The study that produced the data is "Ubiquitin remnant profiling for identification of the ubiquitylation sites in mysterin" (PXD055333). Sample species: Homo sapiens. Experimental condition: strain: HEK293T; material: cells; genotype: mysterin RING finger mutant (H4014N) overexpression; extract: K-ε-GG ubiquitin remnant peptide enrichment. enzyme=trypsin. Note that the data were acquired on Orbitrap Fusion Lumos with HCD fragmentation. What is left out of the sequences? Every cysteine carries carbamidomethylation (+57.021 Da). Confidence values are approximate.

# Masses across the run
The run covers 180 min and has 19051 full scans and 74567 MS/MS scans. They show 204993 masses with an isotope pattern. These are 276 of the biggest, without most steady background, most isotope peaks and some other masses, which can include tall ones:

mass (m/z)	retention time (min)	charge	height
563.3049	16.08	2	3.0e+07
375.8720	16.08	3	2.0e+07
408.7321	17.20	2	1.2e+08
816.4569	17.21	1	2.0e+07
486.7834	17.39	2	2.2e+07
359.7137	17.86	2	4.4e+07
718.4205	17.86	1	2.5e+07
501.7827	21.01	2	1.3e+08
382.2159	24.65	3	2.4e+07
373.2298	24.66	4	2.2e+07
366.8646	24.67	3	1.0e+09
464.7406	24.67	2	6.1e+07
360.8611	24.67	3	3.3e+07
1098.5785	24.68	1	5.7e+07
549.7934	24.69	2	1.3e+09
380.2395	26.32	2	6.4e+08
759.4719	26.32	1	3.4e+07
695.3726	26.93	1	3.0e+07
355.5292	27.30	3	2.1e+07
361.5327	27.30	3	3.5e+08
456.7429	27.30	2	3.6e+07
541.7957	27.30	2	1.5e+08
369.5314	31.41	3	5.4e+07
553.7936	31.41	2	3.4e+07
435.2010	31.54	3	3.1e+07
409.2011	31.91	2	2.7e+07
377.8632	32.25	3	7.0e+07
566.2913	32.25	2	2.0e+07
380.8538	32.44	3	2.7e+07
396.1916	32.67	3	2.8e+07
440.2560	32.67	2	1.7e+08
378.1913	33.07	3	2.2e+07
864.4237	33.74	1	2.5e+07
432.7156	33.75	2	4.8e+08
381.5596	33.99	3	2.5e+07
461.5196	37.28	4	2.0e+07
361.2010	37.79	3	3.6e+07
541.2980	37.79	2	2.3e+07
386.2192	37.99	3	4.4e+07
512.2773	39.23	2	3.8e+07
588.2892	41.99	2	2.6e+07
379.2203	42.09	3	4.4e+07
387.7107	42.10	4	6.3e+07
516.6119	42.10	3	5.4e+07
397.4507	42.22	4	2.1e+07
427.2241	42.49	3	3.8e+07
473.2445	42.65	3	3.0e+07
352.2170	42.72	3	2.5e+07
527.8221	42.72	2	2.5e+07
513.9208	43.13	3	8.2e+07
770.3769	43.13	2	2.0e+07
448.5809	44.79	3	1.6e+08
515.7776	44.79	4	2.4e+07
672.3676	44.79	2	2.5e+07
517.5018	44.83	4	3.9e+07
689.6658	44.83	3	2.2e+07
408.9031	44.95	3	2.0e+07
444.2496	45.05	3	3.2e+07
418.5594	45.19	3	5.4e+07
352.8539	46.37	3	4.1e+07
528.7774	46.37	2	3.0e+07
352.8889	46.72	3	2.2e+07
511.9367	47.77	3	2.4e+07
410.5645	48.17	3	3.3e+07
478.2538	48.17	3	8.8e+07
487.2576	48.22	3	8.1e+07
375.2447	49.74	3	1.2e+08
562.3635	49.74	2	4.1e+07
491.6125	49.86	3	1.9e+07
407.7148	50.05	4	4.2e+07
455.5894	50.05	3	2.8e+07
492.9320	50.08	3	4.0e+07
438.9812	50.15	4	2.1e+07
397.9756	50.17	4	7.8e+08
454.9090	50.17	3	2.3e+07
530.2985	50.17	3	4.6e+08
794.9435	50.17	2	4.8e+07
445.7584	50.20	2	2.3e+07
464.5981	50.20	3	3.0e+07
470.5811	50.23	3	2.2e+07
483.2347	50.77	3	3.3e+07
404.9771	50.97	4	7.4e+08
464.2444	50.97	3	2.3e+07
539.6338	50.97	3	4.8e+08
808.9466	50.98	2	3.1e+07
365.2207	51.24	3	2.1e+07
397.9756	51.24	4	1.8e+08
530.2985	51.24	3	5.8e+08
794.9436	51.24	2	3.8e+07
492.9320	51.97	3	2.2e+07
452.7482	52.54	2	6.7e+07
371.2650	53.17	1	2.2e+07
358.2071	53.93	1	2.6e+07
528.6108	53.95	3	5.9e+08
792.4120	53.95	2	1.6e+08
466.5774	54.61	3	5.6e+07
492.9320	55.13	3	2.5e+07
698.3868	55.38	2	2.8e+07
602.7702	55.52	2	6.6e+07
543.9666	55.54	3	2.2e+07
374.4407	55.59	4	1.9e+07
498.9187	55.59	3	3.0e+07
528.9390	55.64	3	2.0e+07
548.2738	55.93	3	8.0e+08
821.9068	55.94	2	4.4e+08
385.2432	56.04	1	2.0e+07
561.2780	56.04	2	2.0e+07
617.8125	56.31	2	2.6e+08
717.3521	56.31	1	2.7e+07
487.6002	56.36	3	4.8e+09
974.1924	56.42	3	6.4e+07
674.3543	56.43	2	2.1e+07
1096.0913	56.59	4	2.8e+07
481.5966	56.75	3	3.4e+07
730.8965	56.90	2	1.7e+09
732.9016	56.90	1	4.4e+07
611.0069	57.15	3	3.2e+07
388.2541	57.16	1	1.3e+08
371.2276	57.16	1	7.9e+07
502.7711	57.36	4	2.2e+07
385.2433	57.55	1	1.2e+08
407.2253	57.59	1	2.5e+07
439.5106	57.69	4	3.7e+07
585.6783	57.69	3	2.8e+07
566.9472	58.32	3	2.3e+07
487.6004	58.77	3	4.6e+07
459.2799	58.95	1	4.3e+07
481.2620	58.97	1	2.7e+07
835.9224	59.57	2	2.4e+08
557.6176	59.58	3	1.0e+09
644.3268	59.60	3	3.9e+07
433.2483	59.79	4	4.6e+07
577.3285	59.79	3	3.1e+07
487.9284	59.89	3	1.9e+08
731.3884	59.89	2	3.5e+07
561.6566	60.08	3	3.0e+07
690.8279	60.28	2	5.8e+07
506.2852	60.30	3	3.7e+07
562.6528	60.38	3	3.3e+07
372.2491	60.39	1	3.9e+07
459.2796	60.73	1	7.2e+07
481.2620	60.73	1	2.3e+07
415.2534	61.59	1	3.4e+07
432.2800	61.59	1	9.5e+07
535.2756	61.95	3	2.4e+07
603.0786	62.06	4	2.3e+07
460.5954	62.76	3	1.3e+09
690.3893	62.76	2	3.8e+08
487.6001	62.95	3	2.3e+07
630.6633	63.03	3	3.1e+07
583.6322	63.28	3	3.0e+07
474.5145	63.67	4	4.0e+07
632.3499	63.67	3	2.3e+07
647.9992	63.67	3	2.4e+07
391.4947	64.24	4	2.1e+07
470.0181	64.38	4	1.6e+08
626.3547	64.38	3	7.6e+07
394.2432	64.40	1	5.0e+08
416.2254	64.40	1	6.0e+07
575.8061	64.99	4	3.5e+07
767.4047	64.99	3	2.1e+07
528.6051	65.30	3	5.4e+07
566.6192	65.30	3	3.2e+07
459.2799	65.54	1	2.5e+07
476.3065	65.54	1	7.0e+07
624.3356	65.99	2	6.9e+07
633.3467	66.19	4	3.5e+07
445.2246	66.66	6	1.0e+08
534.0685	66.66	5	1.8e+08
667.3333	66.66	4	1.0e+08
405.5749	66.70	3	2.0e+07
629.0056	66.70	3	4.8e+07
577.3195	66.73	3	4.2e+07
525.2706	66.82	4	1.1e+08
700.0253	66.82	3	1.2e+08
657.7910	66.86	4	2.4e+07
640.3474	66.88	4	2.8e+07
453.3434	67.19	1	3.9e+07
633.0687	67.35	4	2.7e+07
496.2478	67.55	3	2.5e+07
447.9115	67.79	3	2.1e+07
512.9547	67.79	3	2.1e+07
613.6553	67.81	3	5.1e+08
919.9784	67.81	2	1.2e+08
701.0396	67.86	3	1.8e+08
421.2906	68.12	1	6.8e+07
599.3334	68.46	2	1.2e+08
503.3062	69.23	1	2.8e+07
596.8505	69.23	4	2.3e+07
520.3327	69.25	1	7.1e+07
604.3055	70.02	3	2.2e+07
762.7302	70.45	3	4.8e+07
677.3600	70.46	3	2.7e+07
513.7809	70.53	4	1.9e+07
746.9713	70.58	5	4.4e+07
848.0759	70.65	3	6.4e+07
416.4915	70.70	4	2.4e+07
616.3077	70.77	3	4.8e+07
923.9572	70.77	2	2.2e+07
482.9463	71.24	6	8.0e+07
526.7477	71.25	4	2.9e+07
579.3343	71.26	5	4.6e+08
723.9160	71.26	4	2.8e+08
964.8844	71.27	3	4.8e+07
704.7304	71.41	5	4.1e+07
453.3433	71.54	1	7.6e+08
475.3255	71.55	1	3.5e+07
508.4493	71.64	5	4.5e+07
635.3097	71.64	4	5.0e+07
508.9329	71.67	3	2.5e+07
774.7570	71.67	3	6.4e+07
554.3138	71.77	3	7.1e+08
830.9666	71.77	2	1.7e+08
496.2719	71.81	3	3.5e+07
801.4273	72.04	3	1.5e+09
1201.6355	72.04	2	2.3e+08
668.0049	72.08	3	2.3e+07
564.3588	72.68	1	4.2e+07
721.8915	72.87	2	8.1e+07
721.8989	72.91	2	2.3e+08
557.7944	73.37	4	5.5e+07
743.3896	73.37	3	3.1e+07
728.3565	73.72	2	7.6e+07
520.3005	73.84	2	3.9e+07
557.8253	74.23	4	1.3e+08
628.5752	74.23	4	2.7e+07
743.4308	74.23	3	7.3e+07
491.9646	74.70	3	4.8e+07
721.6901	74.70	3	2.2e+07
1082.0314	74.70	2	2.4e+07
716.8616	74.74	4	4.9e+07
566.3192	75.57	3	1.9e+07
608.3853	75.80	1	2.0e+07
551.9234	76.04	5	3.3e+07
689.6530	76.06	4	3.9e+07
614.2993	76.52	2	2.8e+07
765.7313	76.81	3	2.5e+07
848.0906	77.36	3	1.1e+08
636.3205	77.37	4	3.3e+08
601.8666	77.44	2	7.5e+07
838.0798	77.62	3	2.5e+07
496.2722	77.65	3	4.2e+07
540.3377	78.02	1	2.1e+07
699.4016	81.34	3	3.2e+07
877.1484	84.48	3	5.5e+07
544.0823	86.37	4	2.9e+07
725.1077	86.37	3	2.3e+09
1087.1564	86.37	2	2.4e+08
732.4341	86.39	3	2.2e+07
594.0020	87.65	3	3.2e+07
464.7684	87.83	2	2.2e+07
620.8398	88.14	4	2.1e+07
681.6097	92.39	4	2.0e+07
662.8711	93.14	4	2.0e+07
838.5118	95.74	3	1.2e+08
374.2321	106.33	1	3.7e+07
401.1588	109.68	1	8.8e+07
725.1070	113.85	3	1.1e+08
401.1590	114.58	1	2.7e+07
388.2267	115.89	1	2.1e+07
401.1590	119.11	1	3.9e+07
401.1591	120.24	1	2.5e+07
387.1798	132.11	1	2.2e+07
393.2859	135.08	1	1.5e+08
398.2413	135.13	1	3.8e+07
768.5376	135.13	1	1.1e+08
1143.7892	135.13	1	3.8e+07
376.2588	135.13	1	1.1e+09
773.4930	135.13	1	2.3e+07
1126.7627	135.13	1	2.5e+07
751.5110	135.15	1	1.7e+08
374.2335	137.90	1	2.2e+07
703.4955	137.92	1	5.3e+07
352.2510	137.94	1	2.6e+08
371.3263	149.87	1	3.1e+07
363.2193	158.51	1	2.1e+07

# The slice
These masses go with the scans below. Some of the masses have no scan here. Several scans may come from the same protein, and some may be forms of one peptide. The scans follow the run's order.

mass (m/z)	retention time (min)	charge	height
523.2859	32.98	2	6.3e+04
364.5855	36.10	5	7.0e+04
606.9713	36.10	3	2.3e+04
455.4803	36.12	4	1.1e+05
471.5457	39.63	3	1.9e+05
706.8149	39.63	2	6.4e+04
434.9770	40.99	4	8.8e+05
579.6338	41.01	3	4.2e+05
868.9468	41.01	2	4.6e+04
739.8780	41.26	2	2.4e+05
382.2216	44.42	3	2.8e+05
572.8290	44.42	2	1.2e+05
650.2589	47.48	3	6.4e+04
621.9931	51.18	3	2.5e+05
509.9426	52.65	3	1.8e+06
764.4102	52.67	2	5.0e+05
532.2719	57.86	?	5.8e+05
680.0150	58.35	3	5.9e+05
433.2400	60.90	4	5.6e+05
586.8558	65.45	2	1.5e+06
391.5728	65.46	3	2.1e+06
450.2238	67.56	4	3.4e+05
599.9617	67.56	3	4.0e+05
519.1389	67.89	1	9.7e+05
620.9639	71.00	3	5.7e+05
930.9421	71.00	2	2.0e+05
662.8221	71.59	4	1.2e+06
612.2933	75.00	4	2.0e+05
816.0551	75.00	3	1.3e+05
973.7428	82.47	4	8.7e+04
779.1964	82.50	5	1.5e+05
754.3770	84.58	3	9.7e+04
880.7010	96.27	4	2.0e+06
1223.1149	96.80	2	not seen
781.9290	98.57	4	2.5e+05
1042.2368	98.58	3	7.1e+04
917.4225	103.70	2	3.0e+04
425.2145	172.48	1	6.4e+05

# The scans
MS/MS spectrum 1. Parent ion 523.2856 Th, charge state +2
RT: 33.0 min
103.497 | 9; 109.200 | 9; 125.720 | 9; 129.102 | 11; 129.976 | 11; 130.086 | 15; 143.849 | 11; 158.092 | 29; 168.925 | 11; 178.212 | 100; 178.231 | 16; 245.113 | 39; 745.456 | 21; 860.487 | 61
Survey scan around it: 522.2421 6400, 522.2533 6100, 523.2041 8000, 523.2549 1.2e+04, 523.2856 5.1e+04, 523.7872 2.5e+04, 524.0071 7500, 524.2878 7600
Interpreted peaks: y6 745.456 | y7 +D 860.487 | y1-H2O 129.102 | y1-NH3 130.086 | a2 158.092
Top hit: NADGK[+114.0429]LSVK
Estimated confidence: 90%
Competing matches: none

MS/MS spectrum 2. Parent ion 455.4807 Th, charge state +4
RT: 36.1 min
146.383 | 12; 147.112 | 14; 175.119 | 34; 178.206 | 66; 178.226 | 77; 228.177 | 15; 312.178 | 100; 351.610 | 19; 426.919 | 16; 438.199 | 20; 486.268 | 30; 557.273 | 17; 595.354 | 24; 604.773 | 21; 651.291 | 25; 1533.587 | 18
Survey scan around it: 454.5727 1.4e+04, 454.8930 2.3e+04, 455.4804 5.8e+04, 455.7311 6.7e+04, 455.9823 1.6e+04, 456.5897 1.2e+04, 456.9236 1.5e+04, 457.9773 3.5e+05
Interpreted peaks: y1 +R 175.119 | y2 +H 312.178 | y5 +HSD 651.291 | y7++ +HS 438.199 | y10++ +VSF 604.773
Top hit: LPK[+114.0429]GTVSFHSHSDHR
Estimated confidence: 90%
Competing matches: none

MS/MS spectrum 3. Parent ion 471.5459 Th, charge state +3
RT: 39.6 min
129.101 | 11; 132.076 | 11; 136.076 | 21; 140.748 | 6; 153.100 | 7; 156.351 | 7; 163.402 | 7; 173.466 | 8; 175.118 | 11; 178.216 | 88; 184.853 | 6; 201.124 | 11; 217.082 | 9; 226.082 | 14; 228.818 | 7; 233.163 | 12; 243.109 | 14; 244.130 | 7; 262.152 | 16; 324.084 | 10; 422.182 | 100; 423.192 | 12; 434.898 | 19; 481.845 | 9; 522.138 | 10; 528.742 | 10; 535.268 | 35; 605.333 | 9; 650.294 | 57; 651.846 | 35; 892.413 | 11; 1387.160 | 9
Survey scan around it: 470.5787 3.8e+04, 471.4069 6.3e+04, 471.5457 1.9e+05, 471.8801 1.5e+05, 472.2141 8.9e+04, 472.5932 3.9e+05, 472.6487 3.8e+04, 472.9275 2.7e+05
Interpreted peaks: y1 +R 175.118 | y2 +S 262.152 | y3 +C 422.182 | y4 +I 535.268 | y5 +D 650.294 | b2 +NQ 243.109 | b2-NH3 226.082 | imm Y 136.076
Top hit: NQDYK[+114.0429]DICSR
Estimated confidence: 99%
Competing matches: none

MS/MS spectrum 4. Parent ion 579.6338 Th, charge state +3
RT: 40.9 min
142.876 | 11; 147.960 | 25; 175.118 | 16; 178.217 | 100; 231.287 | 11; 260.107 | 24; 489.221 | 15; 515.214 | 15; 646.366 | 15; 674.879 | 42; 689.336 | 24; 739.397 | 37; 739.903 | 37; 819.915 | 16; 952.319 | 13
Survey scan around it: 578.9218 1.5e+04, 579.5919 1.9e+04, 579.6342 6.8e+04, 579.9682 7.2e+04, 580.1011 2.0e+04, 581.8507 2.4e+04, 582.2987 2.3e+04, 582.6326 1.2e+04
Interpreted peaks: y1 +R 175.118 | y11++ 646.366 | y12++ +G 674.879 | y13++ +E 739.397 | b2 +VC 260.107 | y13++ isotope 739.903
Top hit: VCEGPK[+114.0429]AVAAPRPDR
Estimated confidence: 90%
Competing matches: none

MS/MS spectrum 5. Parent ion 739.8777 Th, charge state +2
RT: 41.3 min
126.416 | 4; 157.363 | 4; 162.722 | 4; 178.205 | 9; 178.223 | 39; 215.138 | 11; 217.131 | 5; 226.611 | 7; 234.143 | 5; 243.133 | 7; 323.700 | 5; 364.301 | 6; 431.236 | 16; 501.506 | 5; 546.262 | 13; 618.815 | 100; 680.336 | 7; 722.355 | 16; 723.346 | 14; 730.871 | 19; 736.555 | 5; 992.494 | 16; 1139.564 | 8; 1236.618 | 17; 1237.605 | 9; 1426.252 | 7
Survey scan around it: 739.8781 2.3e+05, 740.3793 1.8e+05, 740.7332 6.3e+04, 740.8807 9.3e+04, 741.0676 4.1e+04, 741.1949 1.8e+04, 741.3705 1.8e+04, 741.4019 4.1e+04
Interpreted peaks: y2 +SK 234.143 | y8 992.494 | y9 +F 1139.564 | y10 +P 1236.618 | y10++ 618.815 | b2 +EL 243.133 | a2 215.138 | p-H2O++ 730.871
Top hit: ELPFGDKDTK[+114.0429]SK
Estimated confidence: 65%
Competing matches: ELPFGDK[+114.0429]DTKSK, probability 25%
Too few site-determining ions to place the modification firmly.

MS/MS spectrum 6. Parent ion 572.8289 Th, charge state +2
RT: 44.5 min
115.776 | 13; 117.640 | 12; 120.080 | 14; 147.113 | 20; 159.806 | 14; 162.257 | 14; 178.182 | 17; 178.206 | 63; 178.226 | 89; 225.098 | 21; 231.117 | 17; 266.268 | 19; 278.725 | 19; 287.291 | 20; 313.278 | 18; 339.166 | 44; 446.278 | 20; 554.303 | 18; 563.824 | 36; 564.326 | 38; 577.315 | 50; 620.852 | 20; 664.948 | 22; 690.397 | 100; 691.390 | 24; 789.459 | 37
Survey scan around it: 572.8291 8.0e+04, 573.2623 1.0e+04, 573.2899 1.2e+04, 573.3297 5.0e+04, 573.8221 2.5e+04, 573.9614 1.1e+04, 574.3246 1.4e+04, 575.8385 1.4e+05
Interpreted peaks: y1 +K 147.113 | y3 +GK[+114.0429] 446.278 | y4 +M 577.315 | y5 +I 690.397 | y6 +V 789.459 | b2-H2O 225.098 | b3-NH3 339.166 | p-H2O++ 563.824 | p-NH3++ 564.326
Top hit: QNLVIMGK[+114.0429]K
Estimated confidence: 98%
Competing matches: none

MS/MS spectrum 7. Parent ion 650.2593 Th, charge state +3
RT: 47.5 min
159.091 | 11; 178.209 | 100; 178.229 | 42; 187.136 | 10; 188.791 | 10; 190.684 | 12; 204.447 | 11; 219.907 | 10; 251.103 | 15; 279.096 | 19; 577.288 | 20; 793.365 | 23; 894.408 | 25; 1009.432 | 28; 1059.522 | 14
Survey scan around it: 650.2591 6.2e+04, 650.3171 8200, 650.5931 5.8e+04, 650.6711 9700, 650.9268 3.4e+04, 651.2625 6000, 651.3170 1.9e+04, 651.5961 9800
Interpreted peaks: y3 +K[+114.0429]CR 577.288 | y5 +SE 793.365 | y6 +T 894.408 | y7 +D 1009.432 | b2 +YD 279.096 | a2 251.103 | imm W 159.091
Top hit: YDTGSDDWDTSEK[+114.0429]CR
Estimated confidence: 90%
Competing matches: none

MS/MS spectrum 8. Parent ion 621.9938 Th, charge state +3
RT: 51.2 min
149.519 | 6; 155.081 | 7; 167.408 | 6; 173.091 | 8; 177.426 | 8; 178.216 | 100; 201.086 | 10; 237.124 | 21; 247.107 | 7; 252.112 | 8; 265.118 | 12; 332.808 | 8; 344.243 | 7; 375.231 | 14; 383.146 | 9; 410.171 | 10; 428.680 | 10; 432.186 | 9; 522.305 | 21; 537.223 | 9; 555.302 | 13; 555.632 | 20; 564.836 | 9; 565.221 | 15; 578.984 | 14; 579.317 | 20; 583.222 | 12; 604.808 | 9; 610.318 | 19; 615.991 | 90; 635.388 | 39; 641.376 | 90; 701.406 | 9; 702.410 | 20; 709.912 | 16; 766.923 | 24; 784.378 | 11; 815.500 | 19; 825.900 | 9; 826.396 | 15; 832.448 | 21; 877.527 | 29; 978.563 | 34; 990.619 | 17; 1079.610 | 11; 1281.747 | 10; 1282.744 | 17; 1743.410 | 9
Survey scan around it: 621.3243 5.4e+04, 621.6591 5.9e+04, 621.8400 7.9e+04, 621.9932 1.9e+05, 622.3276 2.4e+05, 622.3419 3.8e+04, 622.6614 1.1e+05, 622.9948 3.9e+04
Interpreted peaks: y3 +VTR 375.231 | y4 +F 522.305 | y5 +L 635.388 | y6 +K[+114.0429] 877.527 | y7 +L 990.619 | y10 +PGH 1281.747 | y10++ 641.376 | y11++ +H 709.912 | y12++ +N 766.923 | y13++ +M 832.448 | y13+++ 555.302 | y14+++ +A 578.984 | b2 +EA 201.086 | b5 +MNH 583.222 | b5-H2O 565.221 | b8-H2O++ 428.680 | a2 173.091 | p-H2O+++ 615.991 | internal PG 155.081 | internal NH 252.112 | y13+++ isotope 555.632 | y14+++ isotope 579.317
Top hit: EAMNHPGHLK[+114.0429]LFVTR
Estimated confidence: 99%
Competing matches: none

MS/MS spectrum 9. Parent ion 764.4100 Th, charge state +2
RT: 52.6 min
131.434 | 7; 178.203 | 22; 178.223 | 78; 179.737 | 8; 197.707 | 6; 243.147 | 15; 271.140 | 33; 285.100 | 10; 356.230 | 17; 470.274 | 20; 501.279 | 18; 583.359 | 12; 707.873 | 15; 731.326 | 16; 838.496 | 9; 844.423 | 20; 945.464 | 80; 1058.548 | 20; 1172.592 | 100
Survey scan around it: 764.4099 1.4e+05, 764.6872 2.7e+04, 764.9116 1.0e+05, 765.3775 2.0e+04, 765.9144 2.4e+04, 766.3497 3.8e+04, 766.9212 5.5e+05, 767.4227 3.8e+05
Interpreted peaks: y5 501.279 | y7 +DD 731.326 | y8 +L 844.423 | y9 +T 945.464 | y10 +I 1058.548 | y11 +N 1172.592 | y12++ +K[+114.0429] 707.873 | b2 +LK[+114.0429] 356.230 | b3 +N 470.274 | b4 +I 583.359
Top hit: LK[+114.0429]NITLDDASAPR
Estimated confidence: 99%
Competing matches: none

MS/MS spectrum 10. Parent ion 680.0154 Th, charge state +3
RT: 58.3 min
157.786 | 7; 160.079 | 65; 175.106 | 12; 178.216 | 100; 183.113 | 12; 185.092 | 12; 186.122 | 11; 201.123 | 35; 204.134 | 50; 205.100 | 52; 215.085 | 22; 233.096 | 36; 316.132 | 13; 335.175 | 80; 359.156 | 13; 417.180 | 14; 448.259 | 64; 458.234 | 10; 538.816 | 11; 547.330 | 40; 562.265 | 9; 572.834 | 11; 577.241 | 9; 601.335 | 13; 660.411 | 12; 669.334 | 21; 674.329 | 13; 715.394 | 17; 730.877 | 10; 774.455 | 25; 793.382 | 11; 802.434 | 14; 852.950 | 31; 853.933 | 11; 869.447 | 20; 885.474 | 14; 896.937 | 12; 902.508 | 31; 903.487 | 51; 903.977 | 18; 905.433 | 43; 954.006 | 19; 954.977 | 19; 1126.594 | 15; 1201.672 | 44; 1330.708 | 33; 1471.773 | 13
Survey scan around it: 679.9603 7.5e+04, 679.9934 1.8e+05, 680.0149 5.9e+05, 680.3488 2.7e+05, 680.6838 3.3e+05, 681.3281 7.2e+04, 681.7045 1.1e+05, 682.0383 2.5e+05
Interpreted peaks: y2 +GK 204.134 | y3 +M 335.175 | y4 +I 448.259 | y5 +V 547.330 | y6 +L 660.411 | y7 +N 774.455 | y8 +Q 902.508 | y9++ +K[+114.0429] 572.834 | y10 +G 1201.672 | y10++ 601.335 | y11 +E 1330.708 | y12++ +V 715.394 | y14++ +SS 802.434 | y15++ +T 852.950 | y16++ +T 903.487 | y17++ +T 954.006 | b2 +MT 233.096 | y2-H2O 186.122 | y8-NH3 885.474 | b2-H2O 215.085 | b3-H2O 316.132 | b4-H2O 417.180 | a2 205.100 | p-NH3+++ 674.329
Top hit: MTTTSSVEGK[+114.0429]QNLVIMGK
Estimated confidence: 99%
Competing matches: none

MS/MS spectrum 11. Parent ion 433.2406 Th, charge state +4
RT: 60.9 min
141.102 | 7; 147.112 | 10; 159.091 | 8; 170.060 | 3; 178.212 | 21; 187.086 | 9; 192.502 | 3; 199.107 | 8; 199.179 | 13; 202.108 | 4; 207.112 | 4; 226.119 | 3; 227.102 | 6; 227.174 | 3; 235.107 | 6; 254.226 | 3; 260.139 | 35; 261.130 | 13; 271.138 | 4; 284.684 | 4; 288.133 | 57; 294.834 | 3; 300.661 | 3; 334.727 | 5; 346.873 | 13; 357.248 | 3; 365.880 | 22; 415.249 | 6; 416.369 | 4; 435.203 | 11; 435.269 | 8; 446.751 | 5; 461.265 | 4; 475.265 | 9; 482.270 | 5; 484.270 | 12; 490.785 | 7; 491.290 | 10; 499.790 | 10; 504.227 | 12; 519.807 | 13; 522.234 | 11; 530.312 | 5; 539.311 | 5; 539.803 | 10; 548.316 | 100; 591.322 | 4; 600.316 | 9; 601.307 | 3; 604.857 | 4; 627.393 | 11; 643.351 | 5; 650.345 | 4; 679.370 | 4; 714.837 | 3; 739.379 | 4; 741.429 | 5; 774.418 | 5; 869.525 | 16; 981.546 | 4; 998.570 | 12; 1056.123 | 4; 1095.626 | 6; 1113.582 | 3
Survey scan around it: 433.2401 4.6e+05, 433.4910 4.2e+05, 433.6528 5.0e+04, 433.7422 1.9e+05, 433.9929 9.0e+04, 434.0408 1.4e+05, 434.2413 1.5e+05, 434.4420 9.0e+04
Interpreted peaks: y1 +K 147.112 | y3 +PL 357.248 | y5 +NR 627.393 | y6 +K[+114.0429] 869.525 | y6++ 435.269 | y7 +E 998.570 | y7++ 499.790 | y8 +P 1095.626 | y8++ 548.316 | y8+++ 365.880 | y9++ +I 604.857 | b2 +TW 288.133 | b3 +F 435.203 | b4 +S 522.234 | y7-NH3 981.546 | y7-H2O++ 490.785 | y8-H2O++ 539.311 | y8-NH3++ 539.803 | b4-H2O 504.227 | a2 260.139 | internal PE-CO 199.107 | internal FS-CO 207.112 | internal PE 227.102 | internal FS 235.107 | internal PEK[+114.0429]NR 739.379 | imm W 159.091
Top hit: TWFSIPEK[+114.0429]NRPLK
Estimated confidence: 99%
Competing matches: none

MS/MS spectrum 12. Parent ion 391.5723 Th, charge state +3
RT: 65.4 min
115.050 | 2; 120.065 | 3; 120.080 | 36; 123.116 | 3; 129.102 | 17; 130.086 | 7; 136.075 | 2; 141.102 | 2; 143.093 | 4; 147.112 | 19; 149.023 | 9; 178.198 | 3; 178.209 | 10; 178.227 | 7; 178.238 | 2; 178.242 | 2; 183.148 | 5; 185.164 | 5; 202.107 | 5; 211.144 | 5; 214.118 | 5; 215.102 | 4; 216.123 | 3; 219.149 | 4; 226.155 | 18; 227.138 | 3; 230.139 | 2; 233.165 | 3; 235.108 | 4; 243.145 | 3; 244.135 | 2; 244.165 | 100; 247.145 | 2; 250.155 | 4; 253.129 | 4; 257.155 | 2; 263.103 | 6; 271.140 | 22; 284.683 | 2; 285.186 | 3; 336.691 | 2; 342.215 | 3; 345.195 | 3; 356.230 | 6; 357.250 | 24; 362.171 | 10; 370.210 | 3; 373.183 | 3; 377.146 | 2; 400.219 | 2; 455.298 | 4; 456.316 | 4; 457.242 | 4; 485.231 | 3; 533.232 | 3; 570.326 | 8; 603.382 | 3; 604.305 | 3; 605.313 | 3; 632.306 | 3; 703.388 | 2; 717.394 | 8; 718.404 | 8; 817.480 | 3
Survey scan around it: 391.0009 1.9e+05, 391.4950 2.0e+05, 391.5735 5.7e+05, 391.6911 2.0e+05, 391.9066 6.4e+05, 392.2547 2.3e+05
Interpreted peaks: y1 +K 147.112 | y2 +P 244.165 | y3 +I 357.250 | y4 +V 456.316 | y5 +F 603.382 | y6 +D 718.404 | y7 +V 817.480 | b2 +IK[+114.0429] 356.230 | b3 +V 455.298 | b4 +D 570.326 | b5 +F 717.394 | y1-H2O 129.102 | y1-NH3 130.086 | y2-H2O 226.155 | y2-NH3 227.138 | b3-H2O++ 219.149 | b6-NH3++ 400.219 | internal IP-CO 183.148 | internal IP 211.144 | internal VD 215.102 | internal DF-CO 235.108 | internal FV 247.145 | internal DF 263.103 | internal K[+114.0429]V 342.215 | internal VDF 362.171 | internal K[+114.0429]VD 457.242 | internal K[+114.0429]VDF 604.305 | imm F 120.080
Top hit: IK[+114.0429]VDFVIPK
Estimated confidence: 99%
Competing matches: none

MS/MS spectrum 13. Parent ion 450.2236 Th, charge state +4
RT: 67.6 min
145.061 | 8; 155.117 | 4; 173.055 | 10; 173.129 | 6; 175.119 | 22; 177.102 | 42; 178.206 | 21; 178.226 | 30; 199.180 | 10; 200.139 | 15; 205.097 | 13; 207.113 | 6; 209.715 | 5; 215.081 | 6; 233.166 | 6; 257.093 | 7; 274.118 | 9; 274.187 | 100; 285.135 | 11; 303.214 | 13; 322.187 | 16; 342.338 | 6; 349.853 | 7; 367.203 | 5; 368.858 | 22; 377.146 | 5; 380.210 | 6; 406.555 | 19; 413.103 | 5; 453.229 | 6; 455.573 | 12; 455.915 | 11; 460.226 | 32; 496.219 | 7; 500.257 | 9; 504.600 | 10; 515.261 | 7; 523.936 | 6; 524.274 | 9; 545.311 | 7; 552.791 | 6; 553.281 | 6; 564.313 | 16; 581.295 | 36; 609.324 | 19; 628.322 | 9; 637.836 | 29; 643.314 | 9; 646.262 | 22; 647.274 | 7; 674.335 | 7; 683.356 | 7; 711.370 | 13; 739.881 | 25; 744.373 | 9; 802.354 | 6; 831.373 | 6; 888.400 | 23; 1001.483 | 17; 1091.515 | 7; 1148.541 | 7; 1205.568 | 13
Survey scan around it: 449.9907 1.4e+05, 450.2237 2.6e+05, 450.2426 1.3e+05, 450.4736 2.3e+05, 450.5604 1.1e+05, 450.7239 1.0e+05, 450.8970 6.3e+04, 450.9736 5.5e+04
Interpreted peaks: y1 +R 175.119 | y2 +V 274.187 | y4 +RD 545.311 | y6++ +VD 380.210 | y7++ +C 460.226 | y8++ +K[+114.0429] 581.295 | y9++ +I 637.836 | y10++ +F 711.370 | y11++ +G 739.881 | b2 +DG 173.055 | b4 +FG 377.146 | y5-NH3 643.314 | a2 145.061
Top hit: DGFGFIK[+114.0429]CVDRDVR
Estimated confidence: 99%
Competing matches: none

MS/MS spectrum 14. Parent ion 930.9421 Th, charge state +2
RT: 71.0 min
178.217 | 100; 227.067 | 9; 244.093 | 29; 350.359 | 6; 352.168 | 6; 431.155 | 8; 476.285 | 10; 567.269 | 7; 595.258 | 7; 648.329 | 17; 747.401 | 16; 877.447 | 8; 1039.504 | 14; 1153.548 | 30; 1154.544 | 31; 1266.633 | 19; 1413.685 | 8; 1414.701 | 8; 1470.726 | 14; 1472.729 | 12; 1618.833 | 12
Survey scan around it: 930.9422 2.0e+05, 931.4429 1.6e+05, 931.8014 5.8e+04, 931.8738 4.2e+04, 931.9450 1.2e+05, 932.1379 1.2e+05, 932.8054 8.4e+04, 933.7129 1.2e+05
Interpreted peaks: y3 +SK[+114.0429]K 476.285 | y5 +GD 648.329 | y6 +V 747.401 | y8 +YE 1039.504 | y9 +N 1153.548 | y10 +I 1266.633 | y11 +F 1413.685 | y12 +G 1470.726 | b2 +DQ 244.093 | b5 +FGF 595.258 | b2-NH3 227.067 | b4-NH3 431.155 | internal FGF 352.168 | y9 isotope 1154.544
Top hit: DQFGFINYEVGDSK[+114.0429]K
Estimated confidence: 95%
Competing matches: none

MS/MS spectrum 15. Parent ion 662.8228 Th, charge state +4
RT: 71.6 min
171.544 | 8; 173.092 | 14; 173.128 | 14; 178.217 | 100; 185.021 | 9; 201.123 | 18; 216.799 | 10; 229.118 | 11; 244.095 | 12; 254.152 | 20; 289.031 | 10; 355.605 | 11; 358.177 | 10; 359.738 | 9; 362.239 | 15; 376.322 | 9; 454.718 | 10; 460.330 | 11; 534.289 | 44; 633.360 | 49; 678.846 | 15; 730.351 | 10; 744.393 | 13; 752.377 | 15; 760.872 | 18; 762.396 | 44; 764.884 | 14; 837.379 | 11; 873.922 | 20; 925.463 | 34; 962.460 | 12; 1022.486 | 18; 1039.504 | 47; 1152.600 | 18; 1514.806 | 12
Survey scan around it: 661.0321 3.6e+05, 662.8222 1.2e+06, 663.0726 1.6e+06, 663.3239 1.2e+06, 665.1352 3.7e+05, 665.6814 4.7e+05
Interpreted peaks: y3 +SKK 362.239 | y5 +GD 534.289 | y6 +V 633.360 | y7 +E 762.396 | y8 +Y 925.463 | y9 +N 1039.504 | y10 +I 1152.600 | y12++ +GF 678.846 | y13++ +F 752.377 | y15++ +DQ 873.922 | b2 +AT 173.092 | y7-H2O 744.393 | y8-NH3++ 454.718 | y9-NH3 1022.486 | b3-H2O 254.152 | internal TV-CO 173.128 | internal TV 201.123 | internal VE 229.118 | internal DQ 244.095
Top hit: ATVECVK[+114.0429]DQFGFINYEVGDSKK
Estimated confidence: 99%
Competing matches: none

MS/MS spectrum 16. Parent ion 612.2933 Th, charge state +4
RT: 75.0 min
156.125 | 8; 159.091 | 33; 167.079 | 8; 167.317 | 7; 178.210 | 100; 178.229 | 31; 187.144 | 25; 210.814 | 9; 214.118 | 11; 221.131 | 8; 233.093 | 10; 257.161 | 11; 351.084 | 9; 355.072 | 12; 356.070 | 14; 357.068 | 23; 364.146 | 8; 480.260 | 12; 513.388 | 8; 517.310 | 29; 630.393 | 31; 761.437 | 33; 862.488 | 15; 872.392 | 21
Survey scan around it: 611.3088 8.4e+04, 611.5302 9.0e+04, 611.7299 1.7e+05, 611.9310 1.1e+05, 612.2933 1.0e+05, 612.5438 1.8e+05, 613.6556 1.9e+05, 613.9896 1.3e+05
Interpreted peaks: y3 +K[+114.0429]QK 517.310 | y4 +L 630.393 | y5 +M 761.437 | y6 +T 862.488 | b7 872.392 | y2-H2O 257.161 | a2 187.144 | imm W 159.091
Top hit: TLNHQYDYTFDWTMLK[+114.0429]QK
Estimated confidence: 90%
Competing matches: none

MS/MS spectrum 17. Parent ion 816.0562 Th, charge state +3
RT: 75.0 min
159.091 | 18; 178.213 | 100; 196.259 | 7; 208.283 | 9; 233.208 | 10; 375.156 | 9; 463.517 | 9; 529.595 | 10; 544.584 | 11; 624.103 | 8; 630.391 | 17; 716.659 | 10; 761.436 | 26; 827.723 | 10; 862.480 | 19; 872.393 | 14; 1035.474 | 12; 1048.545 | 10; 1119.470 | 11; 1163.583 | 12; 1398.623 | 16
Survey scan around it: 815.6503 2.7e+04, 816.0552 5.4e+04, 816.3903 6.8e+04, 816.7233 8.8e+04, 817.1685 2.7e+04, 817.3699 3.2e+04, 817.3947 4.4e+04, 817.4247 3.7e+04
Same neutral mass as scan 16, in a different charge state and at about the same time. Recurring here: that scan's b7, y4, y5 and y6.
Interpreted peaks: y4 630.391 | y5 +M 761.436 | y6 +T 862.480 | y7 +W 1048.545 | y8 +D 1163.583 | b7 872.393 | b11 1398.623 | b9-NH3 1119.470 | imm W 159.091
Top hit: TLNHQYDYTFDWTMLK[+114.0429]QK
Estimated confidence: 85%
Competing matches: none

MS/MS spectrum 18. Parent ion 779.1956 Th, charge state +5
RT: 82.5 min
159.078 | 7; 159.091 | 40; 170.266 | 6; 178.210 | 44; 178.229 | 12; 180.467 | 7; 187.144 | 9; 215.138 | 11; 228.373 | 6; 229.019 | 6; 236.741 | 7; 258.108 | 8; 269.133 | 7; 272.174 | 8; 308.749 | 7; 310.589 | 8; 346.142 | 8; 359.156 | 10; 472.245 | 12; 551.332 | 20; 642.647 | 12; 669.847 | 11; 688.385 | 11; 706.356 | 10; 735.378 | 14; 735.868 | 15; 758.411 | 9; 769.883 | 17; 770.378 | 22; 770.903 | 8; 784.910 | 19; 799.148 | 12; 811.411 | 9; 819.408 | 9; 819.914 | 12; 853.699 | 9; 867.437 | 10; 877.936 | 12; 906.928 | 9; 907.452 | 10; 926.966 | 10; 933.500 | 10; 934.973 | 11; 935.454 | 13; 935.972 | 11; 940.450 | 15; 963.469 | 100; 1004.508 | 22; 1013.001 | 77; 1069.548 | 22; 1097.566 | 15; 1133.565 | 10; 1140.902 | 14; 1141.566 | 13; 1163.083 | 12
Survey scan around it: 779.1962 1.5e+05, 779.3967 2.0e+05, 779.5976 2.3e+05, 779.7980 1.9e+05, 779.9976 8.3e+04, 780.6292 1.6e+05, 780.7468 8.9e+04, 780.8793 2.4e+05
Interpreted peaks: y5 551.332 | y6 +H 688.385 | y9 +AMN 1004.508 | y10 +E 1133.565 | y12++ +YK[+114.0429] 769.883 | y13++ +V 819.408 | y16++ +GSS 934.973 | y17++ +G 963.469 | y17+++ 642.647 | y18++ +V 1013.001 | y19++ +I 1069.548 | y30+++ 1140.902 | b2 +LT 215.138 | b4 +EQ 472.245 | b7 +PEL 811.411 | b12++ 669.847 | b13++ +M 735.378 | b14++ +V 784.910 | b15++ +W 877.936 | a2 187.144 | internal EQ 258.108 | internal VDM 346.142 | internal TEQ 359.156 | imm W 159.091 | y12++ isotope 770.378 | y13++ isotope 819.914
Top hit: LTEQPELANKVDMVWIVGGSSVYK[+114.0429]EAMNHPGHLK
Estimated confidence: 90%
Competing matches: none

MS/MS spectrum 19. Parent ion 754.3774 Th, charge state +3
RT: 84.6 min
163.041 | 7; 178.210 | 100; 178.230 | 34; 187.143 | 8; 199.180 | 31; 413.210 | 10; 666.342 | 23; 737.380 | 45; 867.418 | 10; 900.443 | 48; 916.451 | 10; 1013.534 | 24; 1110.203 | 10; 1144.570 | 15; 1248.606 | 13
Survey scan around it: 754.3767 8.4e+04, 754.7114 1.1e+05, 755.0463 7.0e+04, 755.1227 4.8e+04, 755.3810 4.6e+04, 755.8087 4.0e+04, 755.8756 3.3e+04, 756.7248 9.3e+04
Interpreted peaks: y5 666.342 | y6 +A 737.380 | y7 +Y 900.443 | y8 +L 1013.534 | y9 +M 1144.570 | b9 1248.606 | b6-NH3++ 413.210 | a2 199.180
Top hit: LIEEK[+114.0429]DFQMLYAYDQLK
Estimated confidence: 90%
Competing matches: none

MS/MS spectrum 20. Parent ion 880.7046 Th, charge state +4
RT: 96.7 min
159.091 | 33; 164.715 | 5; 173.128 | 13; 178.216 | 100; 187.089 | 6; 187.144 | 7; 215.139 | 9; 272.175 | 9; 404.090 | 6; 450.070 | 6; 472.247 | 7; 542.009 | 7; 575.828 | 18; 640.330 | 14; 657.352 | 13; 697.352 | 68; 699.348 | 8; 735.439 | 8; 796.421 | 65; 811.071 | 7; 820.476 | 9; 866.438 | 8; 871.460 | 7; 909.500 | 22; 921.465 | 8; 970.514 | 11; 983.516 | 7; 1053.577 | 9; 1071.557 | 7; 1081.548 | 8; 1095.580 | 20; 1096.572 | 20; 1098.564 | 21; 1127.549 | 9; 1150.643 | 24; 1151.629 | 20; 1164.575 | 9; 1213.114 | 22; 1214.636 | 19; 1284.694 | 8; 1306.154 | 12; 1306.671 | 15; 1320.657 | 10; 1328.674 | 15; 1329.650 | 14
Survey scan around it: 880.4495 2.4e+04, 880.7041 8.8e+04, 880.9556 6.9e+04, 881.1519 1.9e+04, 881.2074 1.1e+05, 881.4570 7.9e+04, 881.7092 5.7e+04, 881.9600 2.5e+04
Interpreted peaks: y6 640.330 | y7 +G 697.352 | y8 +V 796.421 | y9 +I 909.500 | y10 +W 1095.580 | y18++ 983.516 | y20++ +PE 1096.572 | b8 970.514 | b9 +T 1071.557 | b11 +EQ 1328.674 | b21++ 1213.114 | b22++ +W 1306.154 | a2 173.128 | internal LT-CO 187.144 | internal LT 215.139 | imm W 159.091
Top hit: SLDDALK[+114.0429]LTEQPELANKVDMVWIVGGSSVYK
Estimated confidence: 90%
Competing matches: none

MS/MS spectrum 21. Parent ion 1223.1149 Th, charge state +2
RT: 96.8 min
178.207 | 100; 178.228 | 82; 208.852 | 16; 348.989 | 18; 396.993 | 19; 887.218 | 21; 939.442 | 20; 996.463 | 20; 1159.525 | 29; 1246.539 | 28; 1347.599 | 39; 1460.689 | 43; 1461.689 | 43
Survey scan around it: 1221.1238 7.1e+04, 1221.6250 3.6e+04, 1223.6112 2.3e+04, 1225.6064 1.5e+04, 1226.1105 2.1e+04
Interpreted peaks: y7 939.442 | y8 +G 996.463 | y9 +Y 1159.525 | y10 +S 1246.539 | y11 +T 1347.599 | y12 +L 1460.689 | y12 isotope 1461.689
Top hit: ETGVIEK[+114.0429]LLTSYGFIQCSER with an M+1 precursor
Estimated confidence: 90%
Competing matches: none

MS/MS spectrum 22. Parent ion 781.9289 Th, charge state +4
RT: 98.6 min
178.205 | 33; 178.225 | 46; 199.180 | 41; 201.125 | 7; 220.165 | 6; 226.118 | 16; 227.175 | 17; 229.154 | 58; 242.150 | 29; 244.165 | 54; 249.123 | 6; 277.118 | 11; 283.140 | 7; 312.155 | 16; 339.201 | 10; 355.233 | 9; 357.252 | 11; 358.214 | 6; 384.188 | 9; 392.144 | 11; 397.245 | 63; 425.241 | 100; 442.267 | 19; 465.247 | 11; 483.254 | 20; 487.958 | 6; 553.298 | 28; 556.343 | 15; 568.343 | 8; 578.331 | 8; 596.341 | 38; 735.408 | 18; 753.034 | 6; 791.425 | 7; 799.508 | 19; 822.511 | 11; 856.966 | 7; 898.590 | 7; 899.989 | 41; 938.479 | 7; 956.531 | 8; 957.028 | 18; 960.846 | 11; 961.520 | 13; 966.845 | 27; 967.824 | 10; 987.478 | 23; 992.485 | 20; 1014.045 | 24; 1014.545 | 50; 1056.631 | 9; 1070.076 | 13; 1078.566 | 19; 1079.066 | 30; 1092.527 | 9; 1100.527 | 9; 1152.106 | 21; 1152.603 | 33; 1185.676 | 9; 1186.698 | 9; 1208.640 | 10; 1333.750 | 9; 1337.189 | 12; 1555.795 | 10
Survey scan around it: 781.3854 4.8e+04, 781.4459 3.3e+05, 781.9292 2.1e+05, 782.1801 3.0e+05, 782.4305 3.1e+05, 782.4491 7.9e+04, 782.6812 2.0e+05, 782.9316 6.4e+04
Interpreted peaks: y2 +PK 244.165 | y3 +I 357.252 | y6 +TK[+114.0429]V 799.508 | y9 +GTV 1056.631 | y10 +E 1185.676 | y12++ +HF 735.408 | y15++ +SIE 899.989 | y16++ +I 956.531 | y17++ +D 1014.045 | y18++ +E 1078.566 | y19++ +F 1152.106 | y20++ +I 1208.640 | y23++ +GTV 1337.189 | y25+++ +PQ 966.845 | b2 +LL 227.175 | b8 822.511 | y13-NH3++ 791.425 | b17-H2O++ 961.520 | a2 199.180 | internal PQG 283.140 | internal LPQ 339.201 | internal PQGT 384.188 | internal FED 392.144 | internal PQGTV 483.254 | internal TK[+114.0429]VI 556.343 | internal PQGTVI 596.341 | y16++ isotope 957.028 | y17++ isotope 1014.545 | y18++ isotope 1079.066 | y19++ isotope 1152.603
Top hit: LLPQGTVIFEDISIEHFEGTVTK[+114.0429]VIPK
Estimated confidence: 98%
Competing matches: none

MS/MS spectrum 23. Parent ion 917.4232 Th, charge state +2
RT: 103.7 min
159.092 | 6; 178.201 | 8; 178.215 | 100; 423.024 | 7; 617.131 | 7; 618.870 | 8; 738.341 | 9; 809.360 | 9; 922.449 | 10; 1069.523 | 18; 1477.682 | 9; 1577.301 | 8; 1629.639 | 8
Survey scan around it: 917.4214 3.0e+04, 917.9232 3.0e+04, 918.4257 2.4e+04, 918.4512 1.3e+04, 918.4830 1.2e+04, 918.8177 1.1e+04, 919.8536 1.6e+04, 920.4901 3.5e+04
Interpreted peaks: y6 738.341 | y7 +A 809.360 | y8 +L 922.449 | y9 +F 1069.523
Top hit: [+42.0106]-MDFSK[+114.0429]FLADDFDVK
Estimated confidence: 90%
Competing matches: none

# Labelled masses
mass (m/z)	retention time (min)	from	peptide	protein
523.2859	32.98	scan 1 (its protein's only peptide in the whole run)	NADGK[+114.0429]LSVK	ABRACL (rests on one peptide)
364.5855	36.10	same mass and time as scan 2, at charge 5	LPK[+114.0429]GTVSFHSHSDHR	CSDE1
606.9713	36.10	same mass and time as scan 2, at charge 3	LPK[+114.0429]GTVSFHSHSDHR	CSDE1
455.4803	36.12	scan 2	LPK[+114.0429]GTVSFHSHSDHR	CSDE1
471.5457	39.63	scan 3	NQDYK[+114.0429]DICSR	INPP5B
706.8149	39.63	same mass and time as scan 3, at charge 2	NQDYK[+114.0429]DICSR	INPP5B
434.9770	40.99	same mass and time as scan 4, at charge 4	VCEGPK[+114.0429]AVAAPRPDR	CSDE1
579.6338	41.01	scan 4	VCEGPK[+114.0429]AVAAPRPDR	CSDE1
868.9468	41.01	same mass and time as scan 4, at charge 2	VCEGPK[+114.0429]AVAAPRPDR	CSDE1
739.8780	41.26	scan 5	ELPFGDKDTK[+114.0429]SK (site uncertain)	CSDE1
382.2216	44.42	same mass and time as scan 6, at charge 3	QNLVIMGK[+114.0429]K	DHFR
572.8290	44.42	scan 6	QNLVIMGK[+114.0429]K	DHFR
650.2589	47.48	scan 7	YDTGSDDWDTSEK[+114.0429]CR	INPP5B
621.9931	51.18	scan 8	EAMNHPGHLK[+114.0429]LFVTR	DHFR
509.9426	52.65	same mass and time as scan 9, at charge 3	LK[+114.0429]NITLDDASAPR	CSDE1
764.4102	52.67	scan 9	LK[+114.0429]NITLDDASAPR	CSDE1
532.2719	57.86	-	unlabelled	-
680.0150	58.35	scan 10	MTTTSSVEGK[+114.0429]QNLVIMGK	DHFR
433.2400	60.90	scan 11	TWFSIPEK[+114.0429]NRPLK	DHFR (or a close relative)
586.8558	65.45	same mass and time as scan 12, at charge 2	IK[+114.0429]VDFVIPK	CSDE1
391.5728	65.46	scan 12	IK[+114.0429]VDFVIPK	CSDE1
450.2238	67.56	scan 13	DGFGFIK[+114.0429]CVDRDVR	CSDE1
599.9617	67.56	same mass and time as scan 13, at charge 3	DGFGFIK[+114.0429]CVDRDVR	CSDE1
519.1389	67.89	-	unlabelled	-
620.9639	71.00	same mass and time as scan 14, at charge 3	DQFGFINYEVGDSK[+114.0429]K	CSDE1
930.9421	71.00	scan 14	DQFGFINYEVGDSK[+114.0429]K	CSDE1
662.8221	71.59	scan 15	ATVECVK[+114.0429]DQFGFINYEVGDSKK	CSDE1
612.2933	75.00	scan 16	TLNHQYDYTFDWTMLK[+114.0429]QK	CSNK1A1 (or a close relative)
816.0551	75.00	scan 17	TLNHQYDYTFDWTMLK[+114.0429]QK	CSNK1A1 (or a close relative)
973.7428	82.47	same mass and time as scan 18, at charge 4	LTEQPELANKVDMVWIVGGSSVYK[+114.0429]EAMNHPGHLK	DHFR
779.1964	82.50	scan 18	LTEQPELANKVDMVWIVGGSSVYK[+114.0429]EAMNHPGHLK	DHFR
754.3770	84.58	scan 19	LIEEK[+114.0429]DFQMLYAYDQLK	INPP5B
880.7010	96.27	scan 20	SLDDALK[+114.0429]LTEQPELANKVDMVWIVGGSSVYK	DHFR
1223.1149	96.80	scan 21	ETGVIEK[+114.0429]LLTSYGFIQCSER with an M+1 precursor	CSDE1
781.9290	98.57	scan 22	LLPQGTVIFEDISIEHFEGTVTK[+114.0429]VIPK	CSDE1
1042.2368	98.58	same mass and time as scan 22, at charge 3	LLPQGTVIFEDISIEHFEGTVTK[+114.0429]VIPK	CSDE1
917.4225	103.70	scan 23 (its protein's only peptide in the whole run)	[+42.0106]-MDFSK[+114.0429]FLADDFDVK	COG7 (rests on one peptide)
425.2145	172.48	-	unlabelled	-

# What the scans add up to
- Scans 2, 4, 5, 9, 12, 13, 14, 15, 21 and 22: 10 peptides of Cold shock domain-containing protein E1 (CSDE1, O75534). These scans cover residues 26-45, 247-273, 287-307, 358-371, 413-427, 676-697, 738-752 and 757-769 of its 798 residues.
- Scans 3, 7 and 19: 3 peptides of Type II inositol 1,4,5-trisphosphate 5-phosphatase (INPP5B, P32019). These scans cover residues 492-501, 543-559 and 584-598 of its 993 residues.
- Scans 6, 8, 10, 11, 18 and 20: 6 peptides of Dihydrofolate reductase (DHFR, P00374). These scans cover residues 38-69 and 93-138 of its 187 residues. 1 of the peptides could also come from a close relative.